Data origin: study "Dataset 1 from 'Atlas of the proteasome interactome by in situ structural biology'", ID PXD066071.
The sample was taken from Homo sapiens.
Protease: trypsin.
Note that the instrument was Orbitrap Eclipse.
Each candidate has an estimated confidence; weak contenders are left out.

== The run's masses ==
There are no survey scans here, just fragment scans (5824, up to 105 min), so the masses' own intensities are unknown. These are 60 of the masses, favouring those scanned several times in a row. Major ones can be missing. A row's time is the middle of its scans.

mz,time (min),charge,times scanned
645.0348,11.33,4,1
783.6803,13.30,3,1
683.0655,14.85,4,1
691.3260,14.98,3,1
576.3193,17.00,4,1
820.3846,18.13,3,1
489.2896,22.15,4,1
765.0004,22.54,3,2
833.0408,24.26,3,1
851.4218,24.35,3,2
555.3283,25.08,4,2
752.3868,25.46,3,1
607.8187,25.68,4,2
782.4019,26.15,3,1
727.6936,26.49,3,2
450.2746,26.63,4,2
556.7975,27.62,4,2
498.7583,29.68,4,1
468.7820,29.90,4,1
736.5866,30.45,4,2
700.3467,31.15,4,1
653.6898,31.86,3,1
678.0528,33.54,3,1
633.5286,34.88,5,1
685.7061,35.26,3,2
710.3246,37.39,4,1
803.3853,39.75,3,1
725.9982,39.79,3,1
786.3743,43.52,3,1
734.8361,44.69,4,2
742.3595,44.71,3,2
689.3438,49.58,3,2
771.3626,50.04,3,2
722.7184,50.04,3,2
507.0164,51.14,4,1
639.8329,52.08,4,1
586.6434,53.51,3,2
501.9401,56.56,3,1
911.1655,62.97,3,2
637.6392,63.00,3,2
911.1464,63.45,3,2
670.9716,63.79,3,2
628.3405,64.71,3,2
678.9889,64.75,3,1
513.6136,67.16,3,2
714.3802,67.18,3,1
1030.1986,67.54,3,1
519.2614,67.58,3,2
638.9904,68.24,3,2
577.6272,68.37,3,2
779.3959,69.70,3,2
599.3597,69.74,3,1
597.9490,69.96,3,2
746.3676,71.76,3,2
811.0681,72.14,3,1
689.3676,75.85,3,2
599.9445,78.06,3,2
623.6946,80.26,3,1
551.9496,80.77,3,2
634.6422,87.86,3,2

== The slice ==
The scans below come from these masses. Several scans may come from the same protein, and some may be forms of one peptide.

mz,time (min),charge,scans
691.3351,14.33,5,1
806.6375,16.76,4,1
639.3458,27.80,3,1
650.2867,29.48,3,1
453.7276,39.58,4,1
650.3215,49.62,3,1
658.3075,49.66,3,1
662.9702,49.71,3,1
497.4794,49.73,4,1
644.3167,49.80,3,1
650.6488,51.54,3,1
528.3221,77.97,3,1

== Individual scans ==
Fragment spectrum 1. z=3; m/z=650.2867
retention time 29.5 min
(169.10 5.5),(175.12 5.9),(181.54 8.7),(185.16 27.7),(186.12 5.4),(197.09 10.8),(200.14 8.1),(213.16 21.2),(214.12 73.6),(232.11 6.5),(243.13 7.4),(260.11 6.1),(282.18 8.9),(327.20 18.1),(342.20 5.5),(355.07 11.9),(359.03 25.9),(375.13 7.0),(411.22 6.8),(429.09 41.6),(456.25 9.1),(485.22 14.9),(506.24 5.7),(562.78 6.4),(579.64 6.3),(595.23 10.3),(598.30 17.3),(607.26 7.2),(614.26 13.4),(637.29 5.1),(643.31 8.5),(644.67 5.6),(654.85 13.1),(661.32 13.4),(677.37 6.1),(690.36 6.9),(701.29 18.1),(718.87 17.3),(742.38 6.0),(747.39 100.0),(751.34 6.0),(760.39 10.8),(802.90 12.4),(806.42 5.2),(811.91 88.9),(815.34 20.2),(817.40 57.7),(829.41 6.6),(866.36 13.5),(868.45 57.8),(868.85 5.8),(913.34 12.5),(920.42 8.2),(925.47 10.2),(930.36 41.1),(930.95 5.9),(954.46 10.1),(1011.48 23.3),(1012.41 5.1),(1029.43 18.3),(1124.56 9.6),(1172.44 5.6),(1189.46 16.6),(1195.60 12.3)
Best match: VLESTMVC(+57.02)VDNSEYM(+15.99)R
Certainty: confident, 99%
Protein: 26S proteasome non-ATPase regulatory subunit 4 (PSMD4, P55036)
Ions assigned: 175.12 is y1, 185.16 is a2, 213.16 is b2, 342.20 is b3, 375.13 is internal C(+57.02)VD, 411.22 is b4-H2O, 485.22 is y3, 595.23 is y9^2+, 614.26 is y4, 637.29 is y5-CH4SO, 643.31 is b6-H2O, 661.32 is b6, 701.29 is y5, 742.38 is b7-H2O, 751.34 is y6-CH4SO, 760.39 is b7, 815.34 is y6, 866.36 is y7-CH4SO, 868.85 is y14^2+, 913.34 is y7-NH3, 920.42 is b8, 930.36 is y7, 1012.41 is y8-NH3, 1029.43 is y8, 1172.44 is y9-NH3, 1189.46 is y9

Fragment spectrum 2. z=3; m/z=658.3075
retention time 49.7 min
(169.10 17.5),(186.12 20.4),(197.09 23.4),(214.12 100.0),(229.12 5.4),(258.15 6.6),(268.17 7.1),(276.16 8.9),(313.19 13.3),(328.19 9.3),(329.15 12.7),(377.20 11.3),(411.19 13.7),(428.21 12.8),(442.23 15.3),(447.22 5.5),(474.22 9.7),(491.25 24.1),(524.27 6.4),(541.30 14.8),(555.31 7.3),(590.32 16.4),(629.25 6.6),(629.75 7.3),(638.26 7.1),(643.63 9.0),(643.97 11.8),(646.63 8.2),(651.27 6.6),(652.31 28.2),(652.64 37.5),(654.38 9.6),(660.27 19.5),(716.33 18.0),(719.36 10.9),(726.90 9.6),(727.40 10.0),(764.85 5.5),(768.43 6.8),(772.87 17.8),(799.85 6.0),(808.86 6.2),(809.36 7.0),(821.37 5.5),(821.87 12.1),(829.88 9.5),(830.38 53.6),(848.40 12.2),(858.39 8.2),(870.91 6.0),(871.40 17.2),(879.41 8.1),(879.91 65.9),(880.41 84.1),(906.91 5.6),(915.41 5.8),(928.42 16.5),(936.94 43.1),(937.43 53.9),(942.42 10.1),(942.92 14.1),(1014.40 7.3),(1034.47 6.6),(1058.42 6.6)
Best match: VNVDIINFGEEEVNTEK plus an aluminium ion in place of three protons (+23.958 Da), site not determined
Certainty: fairly confident, 90%
Protein: 26S proteasome non-ATPase regulatory subunit 4 (PSMD4, P55036) (or a close relative)
Ions assigned: 186.12 is a2, 197.09 is b2-NH3, 214.12 is b2, 229.12 is internal DI, 258.15 is y2-H2O, 276.16 is y2, 313.19 is b3, 328.19 is internal VDI, 329.15 is internal NVD, 377.20 is y3, 411.19 is b4-NH3, 428.21 is b4, 442.23 is internal NVDI, 474.22 is y4-NH3, 491.25 is y4, 524.27 is b5-NH3, 541.30 is b5, 590.32 is y5, 651.27 is y11-H2O^2+, 652.31 is precursor-H2O^3+, 652.64 is precursor-NH3^3+, 654.38 is b6, 660.27 is y11^2+, 719.36 is y6, 768.43 is b7, 821.87 is y14-H2O^2+, 848.40 is y7, 871.40 is y15-H2O^2+, 928.42 is y16-H2O^2+, 937.43 is y16^2+, 1058.42 is y9

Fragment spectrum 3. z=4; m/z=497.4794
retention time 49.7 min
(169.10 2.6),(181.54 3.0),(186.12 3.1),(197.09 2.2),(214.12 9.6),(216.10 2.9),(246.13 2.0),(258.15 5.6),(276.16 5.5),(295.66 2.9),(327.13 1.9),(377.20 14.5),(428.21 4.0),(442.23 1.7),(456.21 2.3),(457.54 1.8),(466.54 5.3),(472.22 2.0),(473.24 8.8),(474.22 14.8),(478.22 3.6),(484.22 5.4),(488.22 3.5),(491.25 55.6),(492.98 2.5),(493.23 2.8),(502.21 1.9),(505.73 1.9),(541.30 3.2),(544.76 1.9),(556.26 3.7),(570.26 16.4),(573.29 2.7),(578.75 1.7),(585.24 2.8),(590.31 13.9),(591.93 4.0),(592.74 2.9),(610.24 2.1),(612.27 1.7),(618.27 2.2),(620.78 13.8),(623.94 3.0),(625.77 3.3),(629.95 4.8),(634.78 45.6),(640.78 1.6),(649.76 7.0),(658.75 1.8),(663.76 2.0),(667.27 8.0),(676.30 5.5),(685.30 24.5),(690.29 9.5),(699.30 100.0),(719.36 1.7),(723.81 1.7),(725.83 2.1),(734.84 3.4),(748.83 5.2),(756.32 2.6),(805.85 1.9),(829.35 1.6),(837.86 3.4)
Compared with scan 2, this peptide measures about 13.99 Da heavier. Shared peaks include scan 2's b2, b4, b5, y2, y3, y4, y5 and y6. Shifted by that mass, divided by the ion's charge: scan 2's y11^2+ to 667.27.
Best match: VNVDIINFGEEEVNTEK, carrying a calcium ion in place of two protons (+37.947 Da) at an undetermined site
Certainty: fairly confident, 90%
Protein: 26S proteasome non-ATPase regulatory subunit 4 (PSMD4, P55036) (or a close relative)
Ions assigned: 186.12 is a2, 197.09 is b2-NH3, 214.12 is b2, 246.13 is y4^2+, 258.15 is y2-H2O, 276.16 is y2, 295.66 is y5^2+, 377.20 is y3, 428.21 is b4, 442.23 is internal NVDI, 473.24 is y4-H2O, 474.22 is y4-NH3, 491.25 is y4, 492.98 is precursor-H2O^4+, 493.23 is precursor-NH3^4+, 541.30 is b5, 573.29 is y5-NH3, 590.31 is y5, 610.24 is y10^2+, 658.75 is y11-NH3^2+, 667.27 is y11^2+, 719.36 is y6, 723.81 is y12^2+, 829.35 is y14-NH3^2+, 837.86 is y14^2+

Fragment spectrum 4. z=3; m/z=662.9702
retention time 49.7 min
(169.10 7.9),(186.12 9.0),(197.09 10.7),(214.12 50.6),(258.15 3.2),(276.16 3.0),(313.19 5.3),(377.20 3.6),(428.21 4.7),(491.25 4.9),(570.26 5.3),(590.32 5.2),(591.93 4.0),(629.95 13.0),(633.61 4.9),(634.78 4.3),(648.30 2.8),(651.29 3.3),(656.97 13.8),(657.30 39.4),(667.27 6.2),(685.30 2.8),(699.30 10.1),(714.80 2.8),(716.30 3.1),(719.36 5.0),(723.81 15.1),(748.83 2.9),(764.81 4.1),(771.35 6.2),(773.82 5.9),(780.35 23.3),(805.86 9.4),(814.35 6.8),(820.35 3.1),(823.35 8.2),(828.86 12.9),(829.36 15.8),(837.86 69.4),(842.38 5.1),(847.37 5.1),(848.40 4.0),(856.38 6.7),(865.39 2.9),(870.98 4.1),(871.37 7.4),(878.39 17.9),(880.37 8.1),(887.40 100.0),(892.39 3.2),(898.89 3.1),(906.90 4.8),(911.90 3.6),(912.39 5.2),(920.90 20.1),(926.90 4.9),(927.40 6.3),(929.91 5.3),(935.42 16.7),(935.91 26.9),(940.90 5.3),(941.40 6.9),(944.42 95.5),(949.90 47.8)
Same neutral mass as scan 3, in a different charge state and at about the same time. Shared peaks include that scan's y2, y3, y4, y5, y6, y11^2+, y12^2+ and y14^2+.
Best match: VNVDIINFGEEEVNTEK + a calcium ion in place of two protons (+37.947 Da) (site open)
Certainty: fairly confident, 90%
Protein: 26S proteasome non-ATPase regulatory subunit 4 (PSMD4, P55036) (or a close relative)
Ions assigned: 186.12 is a2, 197.09 is b2-NH3, 214.12 is b2, 258.15 is y2-H2O, 276.16 is y2, 313.19 is b3, 377.20 is y3, 428.21 is b4, 491.25 is y4, 590.32 is y5, 591.93 is y15^3+, 629.95 is y16^3+, 656.97 is precursor-H2O^3+, 657.30 is precursor-NH3^3+, 667.27 is y11^2+, 714.80 is y12-H2O^2+, 719.36 is y6, 723.81 is y12^2+, 771.35 is y13-H2O^2+, 780.35 is y13^2+, 828.86 is y14-H2O^2+, 829.36 is y14-NH3^2+, 837.86 is y14^2+, 848.40 is y7, 878.39 is y15-H2O^2+, 887.40 is y15^2+, 935.42 is y16-H2O^2+, 935.91 is y16-NH3^2+, 944.42 is y16^2+

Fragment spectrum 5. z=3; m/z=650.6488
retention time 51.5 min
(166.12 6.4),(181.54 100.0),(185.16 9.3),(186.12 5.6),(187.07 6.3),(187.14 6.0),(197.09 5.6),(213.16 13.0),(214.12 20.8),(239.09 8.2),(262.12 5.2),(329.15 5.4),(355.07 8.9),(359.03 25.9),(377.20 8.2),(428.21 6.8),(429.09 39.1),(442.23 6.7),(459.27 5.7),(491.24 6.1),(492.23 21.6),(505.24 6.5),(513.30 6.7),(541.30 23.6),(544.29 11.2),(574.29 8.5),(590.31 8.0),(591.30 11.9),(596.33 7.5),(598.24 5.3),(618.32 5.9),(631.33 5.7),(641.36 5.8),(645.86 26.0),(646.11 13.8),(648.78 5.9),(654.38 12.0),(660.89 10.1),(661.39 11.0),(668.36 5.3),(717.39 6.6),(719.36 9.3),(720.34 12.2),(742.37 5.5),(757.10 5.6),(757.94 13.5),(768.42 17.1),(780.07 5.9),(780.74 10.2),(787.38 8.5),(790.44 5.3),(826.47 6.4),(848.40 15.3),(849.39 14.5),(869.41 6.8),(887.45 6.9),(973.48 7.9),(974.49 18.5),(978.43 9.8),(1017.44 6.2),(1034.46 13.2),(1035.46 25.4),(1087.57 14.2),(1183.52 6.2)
Relative to scan 2, this peptide measures about 22.98 Da lighter. Shared peaks include that scan's b2, b4, b5, b6, b7 and y3. Moved by the same mass, divided by the ion's charge: that scan's y9 to 1035.46, y11^2+ to 648.78.
Best match: VNVDIINFGEEEVN(+0.98)TEK
Certainty: fairly confident, 95%
Protein: 26S proteasome non-ATPase regulatory subunit 4 (PSMD4, P55036) (or a close relative)
Ions assigned: 186.12 is a2, 197.09 is b2-NH3, 214.12 is b2, 329.15 is internal NVD, 377.20 is y3, 428.21 is b4, 442.23 is internal NVDI, 492.23 is y4, 513.30 is a5, 541.30 is b5, 591.30 is y5, 648.78 is y11^2+, 654.38 is b6, 720.34 is y6, 768.42 is b7, 849.39 is y7, 978.43 is y8, 1017.44 is y9-H2O, 1035.46 is y9

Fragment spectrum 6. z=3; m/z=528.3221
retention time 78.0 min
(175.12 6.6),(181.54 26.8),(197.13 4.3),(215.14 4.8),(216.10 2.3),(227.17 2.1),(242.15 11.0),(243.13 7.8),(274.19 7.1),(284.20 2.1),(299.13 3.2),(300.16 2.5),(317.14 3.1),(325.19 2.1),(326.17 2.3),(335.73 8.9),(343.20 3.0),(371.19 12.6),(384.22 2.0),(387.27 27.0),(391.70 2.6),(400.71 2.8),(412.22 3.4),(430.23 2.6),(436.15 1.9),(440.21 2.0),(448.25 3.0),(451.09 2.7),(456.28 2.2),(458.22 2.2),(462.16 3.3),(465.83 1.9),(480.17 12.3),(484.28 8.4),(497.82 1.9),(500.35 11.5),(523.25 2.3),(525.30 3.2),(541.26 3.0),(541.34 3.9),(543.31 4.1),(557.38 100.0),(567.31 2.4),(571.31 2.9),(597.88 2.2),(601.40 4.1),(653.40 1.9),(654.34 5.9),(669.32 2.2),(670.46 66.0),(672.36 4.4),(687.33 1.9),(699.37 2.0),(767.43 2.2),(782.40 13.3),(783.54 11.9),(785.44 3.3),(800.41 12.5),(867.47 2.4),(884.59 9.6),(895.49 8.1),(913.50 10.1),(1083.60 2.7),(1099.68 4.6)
Best match: GALEISQTLLGIIVR
Certainty: confident, 99%
Protein: WD repeat-containing protein 26 (WDR26, Q9H7D7)
Ions assigned: 175.12 is y1, 197.13 is internal TL-H2O, 215.14 is internal TL, 216.10 is internal SQ, 227.17 is internal LL, 242.15 is b3, 243.13 is internal LE, 274.19 is y2, 284.20 is internal LLG, 299.13 is internal SQT-H2O, 317.14 is internal SQT, 335.73 is y6^2+, 343.20 is a4, 371.19 is b4, 387.27 is y3, 430.23 is internal ISQT, 456.28 is a5, 458.22 is internal EISQ, 484.28 is b5, 497.82 is y9-H2O^2+, 500.35 is y4, 541.34 is y10-H2O^2+, 543.31 is a6, 557.38 is y5, 571.31 is b6, 597.88 is y11-H2O^2+, 670.46 is y6, 699.37 is b7, 782.40 is b8-H2O, 783.54 is y7, 800.41 is b8, 884.59 is y8, 895.49 is b9-H2O, 913.50 is b9, 1083.60 is b11, 1099.68 is y10

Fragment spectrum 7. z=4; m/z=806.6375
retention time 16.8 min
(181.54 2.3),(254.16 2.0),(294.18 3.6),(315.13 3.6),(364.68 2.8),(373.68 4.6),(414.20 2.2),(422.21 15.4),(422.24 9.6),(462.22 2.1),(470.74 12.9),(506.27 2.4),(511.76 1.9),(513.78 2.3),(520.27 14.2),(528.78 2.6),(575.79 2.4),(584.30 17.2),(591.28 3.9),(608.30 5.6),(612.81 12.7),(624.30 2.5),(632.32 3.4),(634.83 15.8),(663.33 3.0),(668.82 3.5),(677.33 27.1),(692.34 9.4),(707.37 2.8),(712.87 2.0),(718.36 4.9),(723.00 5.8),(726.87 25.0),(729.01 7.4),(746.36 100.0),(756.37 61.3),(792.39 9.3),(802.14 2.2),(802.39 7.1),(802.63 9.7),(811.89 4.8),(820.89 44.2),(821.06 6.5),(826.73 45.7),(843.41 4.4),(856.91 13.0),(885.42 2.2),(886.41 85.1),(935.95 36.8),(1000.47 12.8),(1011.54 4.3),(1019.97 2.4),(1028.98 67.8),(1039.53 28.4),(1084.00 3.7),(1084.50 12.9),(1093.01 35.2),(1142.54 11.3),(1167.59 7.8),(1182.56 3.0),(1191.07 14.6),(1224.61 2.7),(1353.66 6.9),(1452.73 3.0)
Best match: RPQYSNPPVQGEVMEGADNQGAGEQGRPVR
Certainty: fairly confident, 90%
Alternatives: PRQYSNPPVQGEVMEGADNQGAGEQGRPVR (doubtful, 5%)
The peaks leave doubt about the order of one residue pair.
Protein: Y-box-binding protein 1 (YBX1, P67809)
Ions assigned, assuming the first: 254.16 is b2, 294.18 is internal PPV, 315.13 is internal QGE, 364.68 is b6-H2O^2+, 373.68 is b6^2+, 414.20 is internal VQGE, 422.21 is b7^2+, 422.24 is internal PPVQ, 462.22 is b8-NH3^2+, 470.74 is b8^2+, 511.76 is b9-NH3^2+, 513.78 is y10^2+, 520.27 is b9^2+, 575.79 is b10-NH3^2+, 584.30 is b10^2+, 591.28 is y17^3+, 608.30 is internal PPVQGE, 612.81 is b11^2+, 624.30 is y18^3+, 632.32 is b5, 634.83 is y12^2+, 668.82 is b12-NH3^2+, 677.33 is b12^2+, 692.34 is y13^2+, 718.36 is a6, 726.87 is b13^2+, 729.01 is y21^3+, 746.36 is b6, 756.37 is y15^2+, 792.39 is b14^2+, 802.14 is precursor-H2O^4+, 802.39 is precursor-NH3^4+, 802.63 is precursor-NH3^4+ 13C, 811.89 is y16-H2O^2+, 820.89 is y16^2+, 826.73 is y24^3+, 843.41 is b7, 856.91 is b15^2+, 885.42 is b16^2+, 886.41 is y17^2+, 935.95 is y18^2+, 1000.47 is y19^2+, 1011.54 is a9, 1019.97 is y20-H2O^2+, 1028.98 is y20^2+, 1039.53 is b9, 1084.00 is y21-H2O^2+, 1084.50 is y21-NH3^2+, 1093.01 is y21^2+, 1142.54 is y22^2+, 1167.59 is b10, 1182.56 is y23-NH3^2+, 1191.07 is y23^2+, 1224.61 is b11, 1353.66 is b12, 1452.73 is b13

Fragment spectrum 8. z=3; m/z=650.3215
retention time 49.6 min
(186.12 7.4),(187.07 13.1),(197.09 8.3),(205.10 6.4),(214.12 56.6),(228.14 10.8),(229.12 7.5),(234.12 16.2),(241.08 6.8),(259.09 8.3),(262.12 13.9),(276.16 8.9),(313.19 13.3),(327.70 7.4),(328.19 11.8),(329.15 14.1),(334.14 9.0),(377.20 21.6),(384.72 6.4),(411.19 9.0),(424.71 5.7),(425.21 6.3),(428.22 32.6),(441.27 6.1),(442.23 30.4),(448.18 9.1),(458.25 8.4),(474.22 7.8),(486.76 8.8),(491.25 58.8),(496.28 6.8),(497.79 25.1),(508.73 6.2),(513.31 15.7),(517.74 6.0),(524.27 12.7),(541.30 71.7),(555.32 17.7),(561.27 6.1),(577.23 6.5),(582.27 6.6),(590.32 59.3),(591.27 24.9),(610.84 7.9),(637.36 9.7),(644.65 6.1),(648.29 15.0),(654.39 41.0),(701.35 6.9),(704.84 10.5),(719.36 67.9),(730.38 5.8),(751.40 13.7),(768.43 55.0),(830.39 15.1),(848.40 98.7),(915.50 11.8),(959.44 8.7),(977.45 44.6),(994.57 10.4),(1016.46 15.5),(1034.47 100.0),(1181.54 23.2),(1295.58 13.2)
Relative to scan 5, the neutral mass is about 0.98 Da lighter. Recurring here: that scan's b2, b4, b5, b6, b7 and y3. Shifted by that mass: scan 5's y4 to 491.25, y5 to 590.32, y6 to 719.36, y7 to 848.40, y8 to 977.45.
Best match: VNVDIINFGEEEVNTEK
Certainty: confident, 99%
Protein: 26S proteasome non-ATPase regulatory subunit 4 (PSMD4, P55036) (or a close relative)
Ions assigned: 186.12 is a2, 187.07 is internal GE, 197.09 is b2-NH3, 205.10 is internal FG, 214.12 is b2, 228.14 is internal IN, 229.12 is internal DI, 234.12 is internal NF-CO, 241.08 is internal EE-H2O, 259.09 is internal EE, 262.12 is internal NF, 276.16 is y2, 313.19 is b3, 328.19 is internal VDI, 329.15 is internal NVD, 334.14 is internal FGE, 377.20 is y3, 411.19 is b4-NH3, 424.71 is y7^2+, 428.22 is b4, 441.27 is internal VDII, 442.23 is internal NVDI, 448.18 is internal NFGE, 474.22 is y4-NH3, 491.25 is y4, 508.73 is y9-H2O^2+, 513.31 is a5, 517.74 is y9^2+, 524.27 is b5-NH3, 541.30 is b5, 582.27 is y10-H2O^2+, 590.32 is y5, 591.27 is y10^2+, 637.36 is b6-NH3, 644.65 is precursor-NH3^3+, 648.29 is y11^2+, 654.39 is b6, 701.35 is y6-H2O, 704.84 is y12^2+, 719.36 is y6, 751.40 is b7-NH3, 768.43 is b7, 830.39 is y7-H2O, 848.40 is y7, 915.50 is b8, 959.44 is y8-H2O, 977.45 is y8, 1016.46 is y9-H2O, 1034.47 is y9, 1181.54 is y10, 1295.58 is y11

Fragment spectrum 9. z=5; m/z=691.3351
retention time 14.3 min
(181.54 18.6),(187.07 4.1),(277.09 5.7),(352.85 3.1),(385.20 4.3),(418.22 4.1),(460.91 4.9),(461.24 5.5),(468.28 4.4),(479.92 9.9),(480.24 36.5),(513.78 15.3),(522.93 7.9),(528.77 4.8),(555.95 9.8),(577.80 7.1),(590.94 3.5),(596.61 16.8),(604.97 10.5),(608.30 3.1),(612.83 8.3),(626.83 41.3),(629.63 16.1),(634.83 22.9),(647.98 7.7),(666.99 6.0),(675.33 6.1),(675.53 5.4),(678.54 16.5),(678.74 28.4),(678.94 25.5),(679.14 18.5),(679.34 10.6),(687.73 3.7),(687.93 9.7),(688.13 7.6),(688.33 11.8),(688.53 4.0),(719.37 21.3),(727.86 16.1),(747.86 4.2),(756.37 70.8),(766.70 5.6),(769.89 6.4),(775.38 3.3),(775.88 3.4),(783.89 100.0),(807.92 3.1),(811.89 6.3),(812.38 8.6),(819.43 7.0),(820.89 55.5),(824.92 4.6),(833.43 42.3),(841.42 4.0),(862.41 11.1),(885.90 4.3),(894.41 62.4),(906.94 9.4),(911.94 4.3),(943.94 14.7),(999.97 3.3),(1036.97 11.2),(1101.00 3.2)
Against scan 7, this peptide measures about 229.12 Da heavier. Recurring here: that scan's y10^2+, y12^2+, y15^2+ and y16^2+. Moved by the same mass, divided by the ion's charge: that scan's b14^2+ to 906.94 (b16^2+ here), b16^2+ to 999.97 (b18^2+ here).
Best match: GRRPQYSNPPVQGEVM(+15.99)EGADNQGAGEQGRPVR
Certainty: fairly confident, 90%
Protein: Y-box-binding protein 1 (YBX1, P67809)
Ions assigned: 187.07 is internal GE, 277.09 is internal M(+15.99)E, 352.85 is b9^3+, 385.20 is b10^3+, 418.22 is b11^3+, 460.91 is b12^3+, 461.24 is b12^3+ 13C, 479.92 is b13^3+, 480.24 is b8^2+, 513.78 is y10^2+, 522.93 is b14^3+, 528.77 is b9^2+, 555.95 is b15^3+, 577.80 is y11^2+, 596.61 is y17^3+, 604.97 is b16^3+, 608.30 is internal PPVQGE, 626.83 is b11^2+, 629.63 is y18^3+, 634.83 is y12^2+, 647.98 is b17^3+, 666.99 is b18^3+, 678.54 is precursor-CH4SO^5+, 678.74 is precursor-CH4SO^5+ 13C, 678.94 is precursor-CH4SO^5+ 13C2, 679.14 is precursor-CH4SO^5+ 13C3, 687.73 is precursor-H2O^5+, 687.93 is precursor-NH3^5+, 688.13 is precursor-NH3^5+ 13C, 688.33 is precursor-NH3^5+ 13C2, 688.53 is precursor-NH3^5+ 13C3, 719.37 is b13^2+, 727.86 is y14^2+, 747.86 is y15-NH3^2+, 756.37 is y15^2+, 775.38 is b14-NH3^2+, 775.88 is b14-NH3^2+ 13C, 783.89 is b14^2+, 811.89 is y16-H2O^2+, 812.38 is y16-NH3^2+, 820.89 is y16^2+, 824.92 is b15-NH3^2+, 833.43 is b15^2+, 862.41 is y17-CH4SO^2+, 885.90 is y17-NH3^2+, 894.41 is y17^2+, 906.94 is b16^2+, 911.94 is y18-CH4SO^2+, 943.94 is y18^2+, 999.97 is b18^2+, 1036.97 is y20^2+, 1101.00 is y21^2+

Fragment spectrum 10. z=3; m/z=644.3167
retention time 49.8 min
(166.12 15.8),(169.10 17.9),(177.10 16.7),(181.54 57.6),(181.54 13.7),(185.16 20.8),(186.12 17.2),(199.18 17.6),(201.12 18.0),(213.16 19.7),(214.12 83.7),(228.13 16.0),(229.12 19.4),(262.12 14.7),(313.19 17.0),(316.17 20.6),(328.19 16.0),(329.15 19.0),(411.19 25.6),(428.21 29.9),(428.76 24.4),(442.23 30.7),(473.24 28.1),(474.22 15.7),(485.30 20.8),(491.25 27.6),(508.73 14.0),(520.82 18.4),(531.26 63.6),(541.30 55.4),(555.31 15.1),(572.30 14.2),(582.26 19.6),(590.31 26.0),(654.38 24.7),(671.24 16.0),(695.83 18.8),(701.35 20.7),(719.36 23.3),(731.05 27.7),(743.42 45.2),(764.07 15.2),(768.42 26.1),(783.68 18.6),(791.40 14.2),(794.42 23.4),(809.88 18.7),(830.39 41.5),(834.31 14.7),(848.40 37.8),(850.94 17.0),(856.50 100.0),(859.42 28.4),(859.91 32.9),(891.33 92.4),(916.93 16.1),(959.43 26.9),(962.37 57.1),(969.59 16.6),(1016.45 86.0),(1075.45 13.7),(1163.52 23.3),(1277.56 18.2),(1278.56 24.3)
Relative to scan 8, this peptide measures about 18.01 Da lighter. Shared peaks include that scan's b4, b5, b6, b7, y4, y5, y6 and y7. Moved by the same mass, divided by the ion's charge: scan 8's y8 to 959.43, y9 to 1016.45, y9^2+ to 508.73, y10 to 1163.52, y10^2+ to 582.26.
Best match: VNVDIINFGE(-18.01)EEVNTEK
Certainty: leaning, 75%
Alternatives: VNVDIINFGEE(-18.01)EVNTEK (doubtful, 15%); something unlisted (doubtful, 10%)
Positional isomers that this scan does not fully resolve.
Protein: 26S proteasome non-ATPase regulatory subunit 4 (PSMD4, P55036) (or a close relative)
Ions assigned, assuming the first: 186.12 is a2, 201.12 is internal DI-CO, 214.12 is b2, 228.13 is internal IN, 229.12 is internal DI, 262.12 is internal NF, 313.19 is b3, 328.19 is internal VDI, 329.15 is internal NVD, 411.19 is b4-NH3, 428.21 is b4, 442.23 is internal NVDI, 473.24 is y4-H2O, 474.22 is y4-NH3, 491.25 is y4, 508.73 is y9^2+, 541.30 is b5, 572.30 is y5-H2O, 582.26 is y10^2+, 590.31 is y5, 654.38 is b6, 695.83 is y12^2+, 701.35 is y6-H2O, 719.36 is y6, 768.42 is b7, 809.88 is y14^2+, 830.39 is y7-H2O, 848.40 is y7, 859.42 is y15^2+, 859.91 is y15^2+ 13C, 959.43 is y8, 1016.45 is y9, 1163.52 is y10, 1277.56 is y11, 1278.56 is y11 13C

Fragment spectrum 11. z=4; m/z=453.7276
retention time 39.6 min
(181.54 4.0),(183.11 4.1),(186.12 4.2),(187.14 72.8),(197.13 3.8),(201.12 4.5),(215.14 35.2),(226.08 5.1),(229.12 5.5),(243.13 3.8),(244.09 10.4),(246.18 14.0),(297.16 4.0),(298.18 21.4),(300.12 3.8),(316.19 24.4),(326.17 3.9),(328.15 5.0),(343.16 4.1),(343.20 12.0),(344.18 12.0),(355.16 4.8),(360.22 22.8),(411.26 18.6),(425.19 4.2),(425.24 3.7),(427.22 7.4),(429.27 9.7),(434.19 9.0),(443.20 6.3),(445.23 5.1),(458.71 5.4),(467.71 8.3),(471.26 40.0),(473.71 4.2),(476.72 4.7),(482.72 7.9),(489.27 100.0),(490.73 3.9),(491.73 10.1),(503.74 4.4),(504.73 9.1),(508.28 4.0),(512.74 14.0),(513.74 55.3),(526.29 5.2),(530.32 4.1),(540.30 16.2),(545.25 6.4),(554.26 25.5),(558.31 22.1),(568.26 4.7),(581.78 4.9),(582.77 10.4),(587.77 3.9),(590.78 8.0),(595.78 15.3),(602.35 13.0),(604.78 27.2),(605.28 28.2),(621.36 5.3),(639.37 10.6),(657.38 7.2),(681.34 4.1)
Best match: TITLEVEPSDTIENVK plus an aluminium ion in place of three protons (+23.958 Da), site not determined
Certainty: fairly confident, 90%
Protein: Polyubiquitin-C (UBC, P0CG48) (or a close relative)
Ions assigned: 187.14 is a2, 197.13 is b2-H2O, 201.12 is internal EV-CO, 215.14 is b2, 226.08 is internal EN-H2O, 229.12 is internal EV, 243.13 is internal LE, 244.09 is internal EN, 246.18 is y2, 298.18 is b3-H2O, 300.12 is internal PSD, 316.19 is b3, 326.17 is internal TLE-H2O, 343.16 is internal ENV, 343.20 is y3-NH3, 344.18 is internal TLE, 360.22 is y3, 411.26 is b4-H2O, 429.27 is b4, 471.26 is y4-H2O, 489.27 is y4, 530.32 is a5, 540.30 is b5-H2O, 558.31 is b5, 602.35 is y5, 639.37 is b6-H2O, 657.38 is b6

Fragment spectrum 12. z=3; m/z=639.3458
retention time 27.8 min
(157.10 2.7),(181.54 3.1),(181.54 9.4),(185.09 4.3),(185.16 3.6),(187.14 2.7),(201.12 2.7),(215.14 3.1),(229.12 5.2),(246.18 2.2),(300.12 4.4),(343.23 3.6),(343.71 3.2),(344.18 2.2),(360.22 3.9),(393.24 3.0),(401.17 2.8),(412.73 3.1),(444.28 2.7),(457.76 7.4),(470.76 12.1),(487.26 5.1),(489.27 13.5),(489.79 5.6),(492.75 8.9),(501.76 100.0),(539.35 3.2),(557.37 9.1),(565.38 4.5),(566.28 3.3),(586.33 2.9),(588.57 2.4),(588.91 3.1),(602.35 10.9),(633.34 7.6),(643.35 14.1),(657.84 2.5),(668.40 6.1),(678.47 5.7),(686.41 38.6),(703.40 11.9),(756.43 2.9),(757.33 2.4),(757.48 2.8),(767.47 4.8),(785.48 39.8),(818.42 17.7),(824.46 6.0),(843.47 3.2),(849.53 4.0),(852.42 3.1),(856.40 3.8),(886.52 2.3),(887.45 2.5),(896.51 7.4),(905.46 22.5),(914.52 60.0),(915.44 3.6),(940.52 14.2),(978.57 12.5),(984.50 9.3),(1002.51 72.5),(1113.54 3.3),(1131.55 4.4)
Relative to scan 11, the neutral mass is about 104.13 Da heavier. Shared peaks include scan 11's y2, y3, y4 and y5.
Best match: KTITLEVEPSDTIENVK
Certainty: confident, 99%
Protein: Polyubiquitin-C (UBC, P0CG48) (or a close relative)
Ions assigned: 157.10 is internal PS-CO, 185.09 is internal PS, 187.14 is internal TI-CO, 201.12 is internal EV-CO, 215.14 is internal TI, 229.12 is internal EV, 246.18 is y2, 300.12 is internal PSD, 343.23 is b3, 343.71 is b6^2+, 344.18 is internal TLE, 360.22 is y3, 393.24 is b7^2+, 401.17 is internal PSDT, 444.28 is b4, 457.76 is b8^2+, 489.27 is y4, 492.75 is y9-H2O^2+, 501.76 is y9^2+, 539.35 is b5-H2O, 557.37 is b5, 566.28 is y10^2+, 602.35 is y5, 633.34 is precursor-H2O^3+, 657.84 is b12^2+, 668.40 is b6-H2O, 686.41 is b6, 703.40 is y6, 757.48 is a7, 767.47 is b7-H2O, 785.48 is b7, 818.42 is y7, 886.52 is a8, 887.45 is y8-H2O, 896.51 is b8-H2O, 905.46 is y8, 914.52 is b8, 984.50 is y9-H2O, 1002.51 is y9, 1113.54 is y10-H2O, 1131.55 is y10

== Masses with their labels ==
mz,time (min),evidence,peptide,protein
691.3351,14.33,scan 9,GRRPQYSNPPVQGEVM(+15.99)EGADNQGAGEQGRPVR,YBX1
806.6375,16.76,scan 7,RPQYSNPPVQGEVMEGADNQGAGEQGRPVR,YBX1
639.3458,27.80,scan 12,KTITLEVEPSDTIENVK,UBC (or a close relative)
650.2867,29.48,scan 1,VLESTMVC(+57.02)VDNSEYM(+15.99)R,PSMD4
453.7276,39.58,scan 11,TITLEVEPSDTIENVK with an aluminium ion in place of three protons (+23.958 Da) (unlocalised),UBC (or a close relative)
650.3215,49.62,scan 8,VNVDIINFGEEEVNTEK,PSMD4 (or a close relative)
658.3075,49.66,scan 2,VNVDIINFGEEEVNTEK with an aluminium ion in place of three protons (+23.958 Da) (unlocalised),PSMD4 (or a close relative)
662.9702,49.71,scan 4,"VNVDIINFGEEEVNTEK plus a calcium ion in place of two protons (+37.947 Da), site not determined",PSMD4 (or a close relative)
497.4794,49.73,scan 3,"VNVDIINFGEEEVNTEK plus a calcium ion in place of two protons (+37.947 Da), site not determined",PSMD4 (or a close relative)
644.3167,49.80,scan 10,VNVDIINFGE(-18.01)EEVNTEK (site uncertain),PSMD4 (or a close relative)
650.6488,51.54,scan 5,VNVDIINFGEEEVN(+0.98)TEK,PSMD4 (or a close relative)
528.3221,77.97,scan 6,GALEISQTLLGIIVR,WDR26

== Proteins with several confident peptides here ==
- Scans 1, 2, 3, 4, 5, 8 and 10: 2 peptides of 26S proteasome non-ATPase regulatory subunit 4 (PSMD4, P55036). These scans cover residues 2-17 and 136-152 of its 377 residues. 1 of the peptides could also come from a close relative.
- Scans 7 and 9: 2 peptides of Y-box-binding protein 1 (YBX1, P67809). These scans cover residues 203-234 of its 324 residues.
- Scans 11 and 12: 2 peptides of Polyubiquitin-C (UBC, P0CG48). These scans cover residues 11-27 of its 685 residues. Each could also come from a close relative.